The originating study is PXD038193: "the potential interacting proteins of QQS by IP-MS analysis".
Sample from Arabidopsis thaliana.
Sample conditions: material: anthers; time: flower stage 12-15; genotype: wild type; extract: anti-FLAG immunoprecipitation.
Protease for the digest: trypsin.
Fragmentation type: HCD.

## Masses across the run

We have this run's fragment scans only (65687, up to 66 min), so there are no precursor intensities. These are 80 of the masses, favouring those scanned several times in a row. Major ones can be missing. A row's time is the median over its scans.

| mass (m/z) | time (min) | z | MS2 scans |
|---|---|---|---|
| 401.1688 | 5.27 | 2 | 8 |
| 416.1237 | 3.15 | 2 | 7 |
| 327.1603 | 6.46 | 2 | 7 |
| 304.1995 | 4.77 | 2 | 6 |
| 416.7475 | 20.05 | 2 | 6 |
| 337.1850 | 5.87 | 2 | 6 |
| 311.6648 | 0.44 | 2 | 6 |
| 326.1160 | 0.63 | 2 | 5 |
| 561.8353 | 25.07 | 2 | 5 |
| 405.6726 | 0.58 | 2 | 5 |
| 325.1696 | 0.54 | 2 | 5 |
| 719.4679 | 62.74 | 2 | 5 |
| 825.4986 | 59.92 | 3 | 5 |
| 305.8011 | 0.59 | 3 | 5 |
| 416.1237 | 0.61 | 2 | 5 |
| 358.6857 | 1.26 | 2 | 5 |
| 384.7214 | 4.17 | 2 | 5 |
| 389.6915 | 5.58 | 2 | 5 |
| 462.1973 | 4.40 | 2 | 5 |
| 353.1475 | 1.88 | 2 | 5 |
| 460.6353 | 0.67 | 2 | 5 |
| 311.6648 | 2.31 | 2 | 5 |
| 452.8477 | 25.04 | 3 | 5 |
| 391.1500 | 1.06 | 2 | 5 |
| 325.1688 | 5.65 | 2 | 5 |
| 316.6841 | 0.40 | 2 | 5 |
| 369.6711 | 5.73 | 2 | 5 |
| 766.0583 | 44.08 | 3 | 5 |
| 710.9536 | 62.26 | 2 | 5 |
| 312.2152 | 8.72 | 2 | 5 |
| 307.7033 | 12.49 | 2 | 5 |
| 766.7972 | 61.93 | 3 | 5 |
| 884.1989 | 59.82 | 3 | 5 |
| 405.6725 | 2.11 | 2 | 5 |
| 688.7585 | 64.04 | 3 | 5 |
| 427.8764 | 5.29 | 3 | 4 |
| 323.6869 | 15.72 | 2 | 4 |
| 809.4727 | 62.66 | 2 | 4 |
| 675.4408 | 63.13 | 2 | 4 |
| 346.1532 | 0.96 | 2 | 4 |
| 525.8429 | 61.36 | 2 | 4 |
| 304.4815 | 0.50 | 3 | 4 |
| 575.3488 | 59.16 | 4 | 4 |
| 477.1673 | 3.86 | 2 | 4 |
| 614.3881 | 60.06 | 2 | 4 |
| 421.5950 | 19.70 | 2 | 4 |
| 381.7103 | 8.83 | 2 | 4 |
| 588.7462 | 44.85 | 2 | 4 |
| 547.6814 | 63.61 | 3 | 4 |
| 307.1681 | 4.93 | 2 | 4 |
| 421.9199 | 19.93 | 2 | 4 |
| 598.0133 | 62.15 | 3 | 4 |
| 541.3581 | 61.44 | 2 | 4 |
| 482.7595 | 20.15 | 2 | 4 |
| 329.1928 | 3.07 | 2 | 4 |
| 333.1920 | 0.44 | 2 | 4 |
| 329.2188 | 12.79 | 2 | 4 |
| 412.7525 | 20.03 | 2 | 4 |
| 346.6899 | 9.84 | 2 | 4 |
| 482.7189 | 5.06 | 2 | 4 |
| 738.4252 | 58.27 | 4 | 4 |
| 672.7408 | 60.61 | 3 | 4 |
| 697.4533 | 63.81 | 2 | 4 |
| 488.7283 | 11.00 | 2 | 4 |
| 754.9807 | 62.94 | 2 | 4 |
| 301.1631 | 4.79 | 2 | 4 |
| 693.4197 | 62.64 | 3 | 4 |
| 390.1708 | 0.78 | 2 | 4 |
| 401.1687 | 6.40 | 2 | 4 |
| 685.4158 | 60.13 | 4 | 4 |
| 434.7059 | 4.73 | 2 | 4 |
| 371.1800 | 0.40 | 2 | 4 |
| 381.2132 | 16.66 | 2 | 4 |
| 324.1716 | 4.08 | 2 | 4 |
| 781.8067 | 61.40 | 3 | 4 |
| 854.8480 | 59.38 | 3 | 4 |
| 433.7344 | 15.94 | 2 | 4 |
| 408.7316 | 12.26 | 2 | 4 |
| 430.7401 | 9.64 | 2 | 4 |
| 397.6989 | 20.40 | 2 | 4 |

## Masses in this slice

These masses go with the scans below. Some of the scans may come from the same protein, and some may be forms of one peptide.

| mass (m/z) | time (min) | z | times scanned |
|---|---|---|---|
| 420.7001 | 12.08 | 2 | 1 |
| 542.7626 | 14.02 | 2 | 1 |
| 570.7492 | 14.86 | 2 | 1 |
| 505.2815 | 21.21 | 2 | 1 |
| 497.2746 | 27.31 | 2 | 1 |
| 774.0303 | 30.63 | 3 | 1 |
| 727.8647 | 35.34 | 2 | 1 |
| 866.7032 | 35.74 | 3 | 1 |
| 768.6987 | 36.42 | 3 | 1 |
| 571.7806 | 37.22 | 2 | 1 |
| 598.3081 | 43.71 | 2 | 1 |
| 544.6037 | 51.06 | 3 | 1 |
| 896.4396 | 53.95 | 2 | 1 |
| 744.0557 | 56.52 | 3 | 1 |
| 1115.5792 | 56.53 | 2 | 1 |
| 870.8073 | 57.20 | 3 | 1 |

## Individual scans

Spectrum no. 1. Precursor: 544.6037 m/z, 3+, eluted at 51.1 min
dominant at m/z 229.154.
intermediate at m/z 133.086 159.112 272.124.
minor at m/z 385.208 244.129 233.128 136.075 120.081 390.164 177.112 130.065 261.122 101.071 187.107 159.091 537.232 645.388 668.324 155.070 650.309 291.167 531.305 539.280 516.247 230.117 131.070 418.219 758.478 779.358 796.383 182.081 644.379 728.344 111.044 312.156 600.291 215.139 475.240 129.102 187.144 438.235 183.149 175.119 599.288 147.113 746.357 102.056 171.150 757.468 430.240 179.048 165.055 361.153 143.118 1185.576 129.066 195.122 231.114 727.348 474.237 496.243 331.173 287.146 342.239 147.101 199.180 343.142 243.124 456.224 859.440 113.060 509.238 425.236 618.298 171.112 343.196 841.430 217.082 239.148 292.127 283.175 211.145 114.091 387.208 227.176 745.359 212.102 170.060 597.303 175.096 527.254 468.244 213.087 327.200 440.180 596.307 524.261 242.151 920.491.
Peptide candidates:
- SVPYEFLQETFGSK, probability 99%
Ion assignments:
147.113 → y1
291.167 → y3
438.235 → y4
539.280 → y5
668.324 → y6
796.383 → y7
1185.576 → y10
187.107 → b2
129.102 → y1-H2O
650.309 → y6-H2O
779.358 → y7-NH3
159.112 → a2
101.071 → immonium Q
102.056 → immonium E
120.081 → immonium F
136.075 → immonium Y

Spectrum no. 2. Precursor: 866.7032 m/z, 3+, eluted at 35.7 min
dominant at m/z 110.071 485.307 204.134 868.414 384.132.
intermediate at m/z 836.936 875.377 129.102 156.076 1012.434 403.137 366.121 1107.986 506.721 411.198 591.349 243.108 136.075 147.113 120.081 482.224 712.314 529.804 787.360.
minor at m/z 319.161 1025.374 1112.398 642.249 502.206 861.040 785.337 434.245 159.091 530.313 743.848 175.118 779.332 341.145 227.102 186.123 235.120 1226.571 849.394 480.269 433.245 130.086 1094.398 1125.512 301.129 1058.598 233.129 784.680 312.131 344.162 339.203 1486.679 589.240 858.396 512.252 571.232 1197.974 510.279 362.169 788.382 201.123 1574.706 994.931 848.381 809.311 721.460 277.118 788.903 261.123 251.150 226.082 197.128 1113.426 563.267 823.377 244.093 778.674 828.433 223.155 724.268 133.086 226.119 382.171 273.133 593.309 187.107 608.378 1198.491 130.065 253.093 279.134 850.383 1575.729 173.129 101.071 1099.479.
Peptide candidates:
- MDHPENWDSPYTLHYTEYDGK, probability 99%
Ion assignments:
147.113 → y1
204.134 → y2
319.161 → y3
482.224 → y4
712.314 → y6
875.377 → y7
1012.434 → y8
506.721 → y8²⁺
1125.512 → y9
563.267 → y9²⁺
1226.571 → y10
1486.679 → y12
743.848 → y12²⁺
787.360 → y13²⁺
994.931 → y16²⁺
1107.986 → y18²⁺
784.680 → y19³⁺
384.132 → b3
724.268 → b6
1025.374 → b8
1112.398 → b9
1197.974 → b19²⁺
129.102 → y1-H2O
130.086 → y1-NH3
186.123 → y2-H2O
187.107 → y2-NH3
1099.479 → y18-NH3²⁺
366.121 → b3-H2O
1094.398 → b9-H2O
223.155 → internal-LH-CO
226.082 → internal-EN-H2O
227.102 → internal-PE
233.129 → internal-PY-CO
235.120 → internal-HP
244.093 → internal-EN
251.150 → internal-LH
253.093 → internal-DH
261.123 → internal-PY
273.133 → internal-NW-CO
301.129 → internal-NW
341.145 → internal-PEN
344.162 → internal-PYT-H2O
362.169 → internal-PYT
642.249 → internal-PENWD
110.071 → immonium H
136.075 → immonium Y
159.091 → immonium W

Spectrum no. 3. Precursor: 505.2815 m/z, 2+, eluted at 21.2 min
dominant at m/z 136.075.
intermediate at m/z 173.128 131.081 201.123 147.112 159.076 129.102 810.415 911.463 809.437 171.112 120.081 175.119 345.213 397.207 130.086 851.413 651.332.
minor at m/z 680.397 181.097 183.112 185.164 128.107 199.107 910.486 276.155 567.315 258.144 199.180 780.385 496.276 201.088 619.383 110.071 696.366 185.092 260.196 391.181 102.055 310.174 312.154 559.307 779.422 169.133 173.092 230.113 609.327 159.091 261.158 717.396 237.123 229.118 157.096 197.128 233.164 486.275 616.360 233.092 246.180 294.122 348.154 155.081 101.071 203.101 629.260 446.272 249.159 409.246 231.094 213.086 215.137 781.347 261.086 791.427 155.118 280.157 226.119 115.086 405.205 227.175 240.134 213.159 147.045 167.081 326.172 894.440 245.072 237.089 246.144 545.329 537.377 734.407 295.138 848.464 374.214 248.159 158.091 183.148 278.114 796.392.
Peptide candidates:
- VTELAVSYK, probability 99%
Ion assignments:
147.112 → y1
310.174 → y2
397.207 → y3
496.276 → y4
567.315 → y5
680.397 → y6
809.437 → y7
910.486 → y8
201.123 → b2
129.102 → y1-H2O
130.086 → y1-NH3
791.427 → y7-H2O
183.112 → b2-H2O
312.154 → b3-H2O
173.128 → a2
240.134 → internal-AVS-H2O
258.144 → internal-AVS
102.055 → immonium E
136.075 → immonium Y

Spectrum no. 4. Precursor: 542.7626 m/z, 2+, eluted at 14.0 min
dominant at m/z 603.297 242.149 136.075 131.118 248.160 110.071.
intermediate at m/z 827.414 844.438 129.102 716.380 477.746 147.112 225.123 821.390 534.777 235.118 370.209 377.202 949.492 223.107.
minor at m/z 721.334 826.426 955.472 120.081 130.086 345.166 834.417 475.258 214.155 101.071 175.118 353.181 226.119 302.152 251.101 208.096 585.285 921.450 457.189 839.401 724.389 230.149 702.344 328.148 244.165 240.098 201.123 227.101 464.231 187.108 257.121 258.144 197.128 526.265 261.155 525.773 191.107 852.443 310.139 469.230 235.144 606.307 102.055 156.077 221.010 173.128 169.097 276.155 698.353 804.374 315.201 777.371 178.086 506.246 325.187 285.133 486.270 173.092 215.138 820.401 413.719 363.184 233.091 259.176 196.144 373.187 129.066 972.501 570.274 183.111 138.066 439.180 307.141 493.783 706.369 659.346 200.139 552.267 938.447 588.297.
Peptide candidates:
- YSIDESAATK, probability 99%
Ion assignments:
147.112 → y1
248.160 → y2
606.307 → y6
721.334 → y7
834.417 → y8
921.450 → y9
251.101 → b2
129.102 → y1-H2O
130.086 → y1-NH3
230.149 → y2-H2O
588.297 → y6-H2O
233.091 → b2-H2O
223.107 → a2
102.055 → immonium E
136.075 → immonium Y
Likely co-fragmented peptide: LQQLPETEK (2+, m/z 543.30): b2 242.149, y2 276.155, b3 370.209, y3 377.202, y4 506.246, y5 603.297, y6 716.380, y7 844.438, y8 972.501

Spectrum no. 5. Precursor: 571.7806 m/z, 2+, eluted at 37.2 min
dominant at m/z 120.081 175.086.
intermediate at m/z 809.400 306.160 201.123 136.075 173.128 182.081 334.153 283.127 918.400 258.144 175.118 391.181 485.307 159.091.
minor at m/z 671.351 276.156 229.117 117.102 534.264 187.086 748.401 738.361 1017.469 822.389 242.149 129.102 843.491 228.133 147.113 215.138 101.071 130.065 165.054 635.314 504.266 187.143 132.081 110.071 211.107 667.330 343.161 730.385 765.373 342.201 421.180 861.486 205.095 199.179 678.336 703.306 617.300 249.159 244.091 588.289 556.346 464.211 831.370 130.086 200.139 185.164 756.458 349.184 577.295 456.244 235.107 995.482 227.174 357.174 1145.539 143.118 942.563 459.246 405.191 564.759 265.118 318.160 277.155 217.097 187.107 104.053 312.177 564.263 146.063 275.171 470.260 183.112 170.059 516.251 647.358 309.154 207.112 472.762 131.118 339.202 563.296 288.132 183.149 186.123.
Peptide candidates:
- FWAAYIDEK, probability 99%
Ion assignments:
147.113 → y1
276.156 → y2
391.181 → y3
504.266 → y4
667.330 → y5
738.361 → y6
809.400 → y7
995.482 → y8
334.153 → b2
405.191 → b3
129.102 → y1-H2O
130.086 → y1-NH3
258.144 → y2-H2O
306.160 → a2
120.081 → immonium F
136.075 → immonium Y
159.091 → immonium W
Likely co-fragmented peptide: VQDILQVSQDEFHR (3+, m/z 571.96): y1 175.118, b2 228.133, y2 312.177, b3 343.161, b4 456.244, y3 459.246, y4 588.289, y6 831.370, y7 918.400, y8 1017.469, y9 1145.539

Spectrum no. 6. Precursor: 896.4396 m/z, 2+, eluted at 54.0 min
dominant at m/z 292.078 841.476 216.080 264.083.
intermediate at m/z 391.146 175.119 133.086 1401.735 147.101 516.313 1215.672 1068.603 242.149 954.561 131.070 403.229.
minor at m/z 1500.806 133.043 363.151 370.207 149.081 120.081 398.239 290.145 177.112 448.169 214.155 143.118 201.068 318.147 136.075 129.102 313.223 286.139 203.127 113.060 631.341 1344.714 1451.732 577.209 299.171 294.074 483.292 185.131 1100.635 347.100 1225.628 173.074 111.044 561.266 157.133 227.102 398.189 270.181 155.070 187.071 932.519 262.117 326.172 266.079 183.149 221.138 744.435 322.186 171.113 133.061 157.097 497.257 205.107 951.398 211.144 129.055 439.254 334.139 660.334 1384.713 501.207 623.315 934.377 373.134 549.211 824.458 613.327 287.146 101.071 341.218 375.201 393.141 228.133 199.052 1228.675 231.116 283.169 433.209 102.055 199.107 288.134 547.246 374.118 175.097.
Peptide candidates:
- C[Carbamidomethyl]MVGEFNLPLDIIDR, probability 99%
Ion assignments:
175.119 → y1
290.145 → y2
403.229 → y3
516.313 → y4
631.341 → y5
841.476 → y7
954.561 → y8
1068.603 → y9
1215.672 → y10
1344.714 → y11
1401.735 → y12
1500.806 → y13
292.078 → b2
391.146 → b3
448.169 → b4
577.209 → b5
951.398 → b8
613.327 → y5-H2O
824.458 → y7-NH3
1384.713 → y12-NH3
373.134 → b3-H2O
934.377 → b8-NH3
133.043 → a1
264.083 → a2
363.151 → a3
549.211 → a5
129.102 → internal-VG-CO
157.097 → internal-VG
183.149 → internal-LP-CO
187.071 → internal-GE
211.144 → internal-LP
228.133 → internal-NL
231.116 → internal-MV
262.117 → internal-FN
286.139 → internal-VGE
326.172 → internal-PLD
334.139 → internal-GEF
375.201 → internal-FNL
433.209 → internal-VGEF
439.254 → internal-LPLD
102.055 → immonium E
120.081 → immonium F

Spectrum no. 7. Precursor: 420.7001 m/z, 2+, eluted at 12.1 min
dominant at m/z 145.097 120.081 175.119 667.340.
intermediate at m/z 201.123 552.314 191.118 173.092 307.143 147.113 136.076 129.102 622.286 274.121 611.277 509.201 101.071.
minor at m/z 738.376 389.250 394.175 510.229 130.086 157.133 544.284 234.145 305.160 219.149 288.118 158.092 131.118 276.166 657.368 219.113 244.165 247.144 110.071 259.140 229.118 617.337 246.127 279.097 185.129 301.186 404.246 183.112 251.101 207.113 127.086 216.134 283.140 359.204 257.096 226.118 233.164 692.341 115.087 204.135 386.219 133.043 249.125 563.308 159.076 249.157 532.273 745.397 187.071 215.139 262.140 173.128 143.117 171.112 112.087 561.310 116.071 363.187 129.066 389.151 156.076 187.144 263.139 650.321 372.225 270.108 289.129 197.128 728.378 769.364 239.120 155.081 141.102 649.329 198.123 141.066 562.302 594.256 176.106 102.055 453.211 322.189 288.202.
Peptide candidates:
- AFIDC[Carbamidomethyl]SK, probability 99%
Ion assignments:
147.113 → y1
234.145 → y2
394.175 → y3
509.201 → y4
622.286 → y5
219.113 → b2
129.102 → y1-H2O
130.086 → y1-NH3
216.134 → y2-H2O
191.118 → a2
389.151 → internal-IDC[Carbamidomethyl]
120.081 → immonium F
133.043 → immonium C(cam)

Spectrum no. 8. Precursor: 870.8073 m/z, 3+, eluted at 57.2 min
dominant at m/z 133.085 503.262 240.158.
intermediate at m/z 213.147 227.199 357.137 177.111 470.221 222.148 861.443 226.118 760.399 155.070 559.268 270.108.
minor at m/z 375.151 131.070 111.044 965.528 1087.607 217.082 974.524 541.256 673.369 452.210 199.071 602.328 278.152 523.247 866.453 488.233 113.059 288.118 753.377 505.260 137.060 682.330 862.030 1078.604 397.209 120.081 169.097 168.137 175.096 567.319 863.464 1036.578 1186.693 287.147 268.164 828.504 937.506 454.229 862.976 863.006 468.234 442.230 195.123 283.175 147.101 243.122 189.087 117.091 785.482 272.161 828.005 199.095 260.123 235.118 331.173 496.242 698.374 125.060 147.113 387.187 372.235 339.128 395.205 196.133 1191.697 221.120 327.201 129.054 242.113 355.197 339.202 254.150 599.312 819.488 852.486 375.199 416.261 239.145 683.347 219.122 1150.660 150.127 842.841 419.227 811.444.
Peptide candidates:
- DTASIAPAVEGIDALVILTSAVPQMK, probability 99%
Ion assignments:
147.113 → y1
278.152 → y2
503.262 → y4
602.328 → y5
673.369 → y6
760.399 → y7
861.443 → y8
974.524 → y9
1087.607 → y10
1186.693 → y11
217.082 → b2
288.118 → b3
375.151 → b4
488.233 → b5
559.268 → b6
131.070 → y2-NH3²⁺
199.071 → b2-H2O
270.108 → b3-H2O
357.137 → b4-H2O
470.221 → b5-H2O
541.256 → b6-H2O
189.087 → a2
260.123 → a3
254.150 → internal-ASI-H2O
268.164 → internal-PAV
272.161 → internal-ASI
339.202 → internal-APAV
355.197 → internal-SAVP
397.209 → internal-PAVE
454.229 → internal-PAVEG

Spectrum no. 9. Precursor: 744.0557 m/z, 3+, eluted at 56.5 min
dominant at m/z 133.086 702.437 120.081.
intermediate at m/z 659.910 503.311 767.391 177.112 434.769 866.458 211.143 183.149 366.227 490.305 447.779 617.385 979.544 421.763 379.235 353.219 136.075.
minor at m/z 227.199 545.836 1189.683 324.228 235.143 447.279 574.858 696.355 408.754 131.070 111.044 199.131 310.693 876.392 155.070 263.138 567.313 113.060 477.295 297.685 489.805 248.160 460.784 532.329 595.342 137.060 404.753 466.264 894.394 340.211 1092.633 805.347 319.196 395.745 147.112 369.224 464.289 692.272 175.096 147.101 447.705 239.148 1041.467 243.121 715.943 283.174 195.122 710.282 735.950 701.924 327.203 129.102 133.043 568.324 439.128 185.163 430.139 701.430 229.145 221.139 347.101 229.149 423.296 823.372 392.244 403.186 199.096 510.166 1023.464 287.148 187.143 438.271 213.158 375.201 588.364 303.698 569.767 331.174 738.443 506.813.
Peptide candidates:
- VYC[Carbamidomethyl]DATIAFPLLVAETFATK, probability 99%
Ion assignments:
147.112 → y1
248.160 → y2
319.196 → y3
466.264 → y4
567.313 → y5
696.355 → y6
767.391 → y7
866.458 → y8
979.544 → y9
1092.633 → y10
1189.683 → y11
595.342 → y11²⁺
263.138 → b2
710.282 → b6
894.394 → b8
1041.467 → b9
129.102 → y1-H2O
692.272 → b6-H2O
805.347 → b7-H2O
876.392 → b8-H2O
1023.464 → b9-H2O
235.143 → a2
324.228 → internal-PLL
347.101 → internal-C[Carbamidomethyl]DA
423.296 → internal-PLLV
439.128 → internal-YC[Carbamidomethyl]D
510.166 → internal-YC[Carbamidomethyl]DA
120.081 → immonium F
133.043 → immonium C(cam)
136.075 → immonium Y

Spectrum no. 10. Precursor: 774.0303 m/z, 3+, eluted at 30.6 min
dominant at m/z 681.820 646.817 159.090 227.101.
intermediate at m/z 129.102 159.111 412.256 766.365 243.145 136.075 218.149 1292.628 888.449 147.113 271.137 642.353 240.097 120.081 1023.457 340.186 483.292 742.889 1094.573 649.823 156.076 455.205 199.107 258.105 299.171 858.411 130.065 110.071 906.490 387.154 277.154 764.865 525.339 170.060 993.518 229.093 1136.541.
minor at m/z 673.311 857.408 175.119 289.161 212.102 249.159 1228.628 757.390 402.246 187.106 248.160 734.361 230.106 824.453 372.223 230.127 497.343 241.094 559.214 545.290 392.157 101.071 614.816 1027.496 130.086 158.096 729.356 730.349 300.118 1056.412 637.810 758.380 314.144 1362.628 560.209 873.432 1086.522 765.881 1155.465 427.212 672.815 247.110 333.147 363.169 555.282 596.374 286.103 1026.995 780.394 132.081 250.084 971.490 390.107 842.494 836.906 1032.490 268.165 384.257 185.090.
Peptide candidates:
- WAENFC[Carbamidomethyl]NDPAVKPVM[Oxidation]PETAK, probability 90%
Ion assignments:
147.113 → y1
218.149 → y2
545.290 → y5
888.449 → y8
642.353 → y12²⁺
836.906 → y15²⁺
129.102 → y1-H2O
130.086 → y1-NH3
824.453 → y8-CH4SO
230.127 → a2
120.081 → immonium F
159.090 → immonium W

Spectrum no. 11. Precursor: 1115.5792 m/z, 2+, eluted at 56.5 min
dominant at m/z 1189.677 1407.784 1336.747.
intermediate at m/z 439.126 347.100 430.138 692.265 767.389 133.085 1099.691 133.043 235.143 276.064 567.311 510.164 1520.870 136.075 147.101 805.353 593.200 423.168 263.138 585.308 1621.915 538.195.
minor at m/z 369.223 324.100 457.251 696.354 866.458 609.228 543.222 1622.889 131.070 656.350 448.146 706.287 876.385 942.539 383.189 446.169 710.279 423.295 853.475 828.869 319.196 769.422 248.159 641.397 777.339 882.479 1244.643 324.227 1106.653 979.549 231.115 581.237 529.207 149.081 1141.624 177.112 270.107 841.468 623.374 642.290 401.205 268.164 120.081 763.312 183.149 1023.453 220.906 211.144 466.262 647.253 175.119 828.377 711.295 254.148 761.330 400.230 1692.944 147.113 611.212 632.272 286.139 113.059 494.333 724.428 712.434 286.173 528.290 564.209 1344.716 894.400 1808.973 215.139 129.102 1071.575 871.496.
Same neutral mass as scan 9, at another charge and at about the same time. Shared peaks include that scan's y3, y4, y5, y6, y7, y8, y9 and y11.
Peptide candidates:
- VYC[Carbamidomethyl]DATIAFPLLVAETFATK, probability 99%
Ion assignments:
147.113 → y1
248.159 → y2
319.196 → y3
466.262 → y4
567.311 → y5
696.354 → y6
767.389 → y7
866.458 → y8
979.549 → y9
1189.677 → y11
1336.747 → y12
1407.784 → y13
1520.870 → y14
1621.915 → y15
1692.944 → y16
263.138 → b2
423.168 → b3
538.195 → b4
609.228 → b5
710.279 → b6
894.400 → b8
129.102 → y1-H2O
692.265 → b6-H2O
805.353 → b7-H2O
876.385 → b8-H2O
1023.453 → b9-H2O
235.143 → a2
581.237 → a5
183.149 → internal-PL-CO
211.144 → internal-PL
215.139 → internal-TI
268.164 → internal-ATI-H2O
276.064 → internal-C[Carbamidomethyl]D
286.173 → internal-ATI
324.100 → internal-YC[Carbamidomethyl]
324.227 → internal-PLL
347.100 → internal-C[Carbamidomethyl]DA
401.205 → internal-DATI
423.295 → internal-PLLV
439.126 → internal-YC[Carbamidomethyl]D
448.146 → internal-C[Carbamidomethyl]DAT
494.333 → internal-PLLVA
510.164 → internal-YC[Carbamidomethyl]DA
623.374 → internal-PLLVAE
120.081 → immonium F
133.043 → immonium C(cam)
136.075 → immonium Y

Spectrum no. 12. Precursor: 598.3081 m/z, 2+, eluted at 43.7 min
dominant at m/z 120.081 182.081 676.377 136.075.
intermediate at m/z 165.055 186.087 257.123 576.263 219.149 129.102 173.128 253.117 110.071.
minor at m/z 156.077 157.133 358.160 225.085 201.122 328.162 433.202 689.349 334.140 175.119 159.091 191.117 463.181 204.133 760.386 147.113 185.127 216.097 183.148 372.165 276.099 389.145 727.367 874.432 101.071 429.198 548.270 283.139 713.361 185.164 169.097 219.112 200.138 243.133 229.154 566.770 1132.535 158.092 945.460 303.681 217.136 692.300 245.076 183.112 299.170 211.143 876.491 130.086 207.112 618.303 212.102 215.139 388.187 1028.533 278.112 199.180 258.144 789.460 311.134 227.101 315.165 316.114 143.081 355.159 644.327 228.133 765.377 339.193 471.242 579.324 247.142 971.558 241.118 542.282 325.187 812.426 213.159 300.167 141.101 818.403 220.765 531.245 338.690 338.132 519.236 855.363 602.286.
Peptide candidates:
- GDFSLPGAYLR, probability 80%
Ion assignments:
175.119 → y1
579.324 → y5
676.377 → y6
338.690 → y6²⁺
789.460 → y7
876.491 → y8
158.092 → y1-NH3
389.145 → b4-H2O
120.081 → immonium F
136.075 → immonium Y

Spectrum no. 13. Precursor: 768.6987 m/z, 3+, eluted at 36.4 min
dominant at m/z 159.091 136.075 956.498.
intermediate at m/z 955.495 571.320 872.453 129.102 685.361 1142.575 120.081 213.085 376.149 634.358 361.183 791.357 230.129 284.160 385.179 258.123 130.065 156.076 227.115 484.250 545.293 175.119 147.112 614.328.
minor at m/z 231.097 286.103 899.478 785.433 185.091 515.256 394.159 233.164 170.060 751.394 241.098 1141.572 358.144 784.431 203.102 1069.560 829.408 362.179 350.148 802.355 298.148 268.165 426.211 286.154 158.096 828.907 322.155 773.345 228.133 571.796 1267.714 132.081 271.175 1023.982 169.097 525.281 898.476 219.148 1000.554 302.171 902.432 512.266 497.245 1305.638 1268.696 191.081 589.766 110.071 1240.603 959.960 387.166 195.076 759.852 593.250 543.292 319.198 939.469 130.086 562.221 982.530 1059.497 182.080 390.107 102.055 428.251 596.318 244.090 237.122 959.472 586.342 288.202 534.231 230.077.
Compared with scan 10, this peptide measures about 15.99 Da lighter. Shared peaks include that scan's y1 and y5. Shifted by that mass, divided by the ion's charge: scan 10's y8 to 872.453, y12²⁺ to 634.358, y15²⁺ to 828.907.
Peptide candidates:
- WAENFC[Carbamidomethyl]NDPAVKPVMPETAK, probability 99%
Ion assignments:
147.112 → y1
319.198 → y3
545.293 → y5
872.453 → y8
1000.554 → y9
1267.714 → y12
634.358 → y12²⁺
828.907 → y15²⁺
902.432 → y16²⁺
959.472 → y17²⁺
1023.982 → y18²⁺
1059.497 → y19²⁺
258.123 → b2
387.166 → b3
129.102 → y1-H2O
130.086 → y1-NH3
302.171 → y3-NH3
982.530 → y9-H2O
230.129 → a2
268.165 → internal-PAV
358.144 → internal-MPE
390.107 → internal-C[Carbamidomethyl]ND
102.055 → immonium E
120.081 → immonium F
159.091 → immonium W
829.408 → y15²⁺ iso1

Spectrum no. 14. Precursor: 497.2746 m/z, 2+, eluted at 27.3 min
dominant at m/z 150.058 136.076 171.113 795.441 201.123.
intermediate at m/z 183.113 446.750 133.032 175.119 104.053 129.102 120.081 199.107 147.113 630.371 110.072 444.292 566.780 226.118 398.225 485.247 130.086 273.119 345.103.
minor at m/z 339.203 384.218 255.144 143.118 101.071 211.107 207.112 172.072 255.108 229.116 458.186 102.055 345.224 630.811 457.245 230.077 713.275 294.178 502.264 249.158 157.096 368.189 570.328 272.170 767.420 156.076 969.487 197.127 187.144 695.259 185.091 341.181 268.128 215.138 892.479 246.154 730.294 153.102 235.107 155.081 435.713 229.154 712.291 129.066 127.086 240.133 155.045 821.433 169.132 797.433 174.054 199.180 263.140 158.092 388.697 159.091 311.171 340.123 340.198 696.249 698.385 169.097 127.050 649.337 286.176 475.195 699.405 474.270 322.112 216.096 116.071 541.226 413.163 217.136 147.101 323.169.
Peptide candidates:
- TPPQIYFK, probability 99%
Ion assignments:
147.113 → y1
294.178 → y2
457.245 → y3
570.328 → y4
698.385 → y5
795.441 → y6
398.225 → y6²⁺
892.479 → y7
446.750 → y7²⁺
199.107 → b2
129.102 → y1-H2O
130.086 → y1-NH3
341.181 → y5-NH3²⁺
171.113 → a2
323.169 → internal-PPQ
339.203 → internal-PQI
502.264 → internal-PQIY
649.337 → internal-PQIYF
101.071 → immonium Q
120.081 → immonium F
136.076 → immonium Y
Likely co-fragmented peptide: EVGAYSDHWVVAR (3+, m/z 496.91): y1 175.119, b2 229.116, y2 246.154, y3 345.224, y4 444.292, y5 630.371, y8 969.487

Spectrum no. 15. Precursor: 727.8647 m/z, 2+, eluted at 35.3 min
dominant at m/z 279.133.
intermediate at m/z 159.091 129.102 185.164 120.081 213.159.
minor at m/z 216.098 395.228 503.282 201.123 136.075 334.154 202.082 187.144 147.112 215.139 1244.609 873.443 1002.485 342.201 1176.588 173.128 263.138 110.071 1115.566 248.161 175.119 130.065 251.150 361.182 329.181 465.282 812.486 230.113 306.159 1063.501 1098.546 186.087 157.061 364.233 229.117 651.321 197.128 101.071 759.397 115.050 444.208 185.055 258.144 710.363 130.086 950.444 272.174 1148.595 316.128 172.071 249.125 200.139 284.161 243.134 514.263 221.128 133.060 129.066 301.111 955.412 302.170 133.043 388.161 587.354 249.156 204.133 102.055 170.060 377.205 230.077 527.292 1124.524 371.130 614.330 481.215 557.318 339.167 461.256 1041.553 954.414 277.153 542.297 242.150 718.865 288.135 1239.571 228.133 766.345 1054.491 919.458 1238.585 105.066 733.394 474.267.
Peptide candidates:
- KAEQYLADSGIPY, probability 98%
Ion assignments:
279.133 → y2
200.139 → b2
329.181 → b3
733.394 → b6
919.458 → b8
1063.501 → b10
1176.588 → b11
1148.595 → a11
258.144 → internal-SGI
101.071 → immonium Q
102.055 → immonium E
136.075 → immonium Y

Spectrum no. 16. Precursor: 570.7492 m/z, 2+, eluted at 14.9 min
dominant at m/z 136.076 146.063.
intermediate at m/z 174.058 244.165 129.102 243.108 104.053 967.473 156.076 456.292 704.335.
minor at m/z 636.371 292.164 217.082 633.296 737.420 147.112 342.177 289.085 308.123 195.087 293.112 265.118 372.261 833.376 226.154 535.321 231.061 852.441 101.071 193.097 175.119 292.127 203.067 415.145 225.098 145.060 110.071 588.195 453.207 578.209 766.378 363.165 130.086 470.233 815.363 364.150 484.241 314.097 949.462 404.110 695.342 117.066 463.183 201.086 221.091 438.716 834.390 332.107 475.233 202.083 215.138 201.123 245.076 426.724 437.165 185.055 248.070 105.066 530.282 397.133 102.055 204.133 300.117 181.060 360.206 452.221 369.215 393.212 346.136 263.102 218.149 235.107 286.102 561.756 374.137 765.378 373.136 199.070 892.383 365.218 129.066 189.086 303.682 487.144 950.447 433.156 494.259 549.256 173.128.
Peptide candidates: none found

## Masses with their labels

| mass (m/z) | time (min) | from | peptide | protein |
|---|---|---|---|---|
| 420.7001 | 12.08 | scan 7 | AFIDC[Carbamidomethyl]SK | GSTU17 |
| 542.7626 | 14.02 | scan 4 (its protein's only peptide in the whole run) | YSIDESAATK | At3g19508 (rests on one peptide) |
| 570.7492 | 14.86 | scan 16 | unassigned | - |
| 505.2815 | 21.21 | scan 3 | VTELAVSYK | GSTU17 |
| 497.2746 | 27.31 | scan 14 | TPPQIYFK | DRG1 |
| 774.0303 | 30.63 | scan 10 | WAENFC[Carbamidomethyl]NDPAVKPVM[Oxidation]PETAK | GSTU17 |
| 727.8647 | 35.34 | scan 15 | KAEQYLADSGIPY | At2g37660 |
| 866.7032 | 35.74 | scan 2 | MDHPENWDSPYTLHYTEYDGK | CHLP |
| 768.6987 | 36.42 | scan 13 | WAENFC[Carbamidomethyl]NDPAVKPVMPETAK | GSTU17 |
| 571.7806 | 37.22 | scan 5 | FWAAYIDEK | GSTU17 |
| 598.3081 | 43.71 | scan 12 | GDFSLPGAYLR (uncertain) | DHS, if the peptide is right |
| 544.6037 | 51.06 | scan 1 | SVPYEFLQETFGSK | GSTU17 |
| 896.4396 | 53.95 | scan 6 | C[Carbamidomethyl]MVGEFNLPLDIIDR | CHLP |
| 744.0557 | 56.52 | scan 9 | VYC[Carbamidomethyl]DATIAFPLLVAETFATK | DHS |
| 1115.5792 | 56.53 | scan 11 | VYC[Carbamidomethyl]DATIAFPLLVAETFATK | DHS |
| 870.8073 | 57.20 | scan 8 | DTASIAPAVEGIDALVILTSAVPQMK | At2g37660 |

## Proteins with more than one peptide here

- Scans 1, 3, 5, 7, 10 and 13: 5 peptides of Glutathione S-transferase U17 (GSTU17, Q9FUS8). These scans cover residues 28-41, 99-107, 141-147, 173-181 and 194-213 of its 227 residues.
- Scans 2 and 6: 2 peptides of Geranylgeranyl diphosphate reductase, chloroplastic (CHLP, Q9CA67). These scans cover residues 101-115 and 173-193 of its 467 residues.
- Scans 8 and 15: 2 peptides of Uncharacterized protein At2g37660, chloroplastic (At2g37660, O80934). These scans cover residues 131-156 and 229-241 of its 325 residues.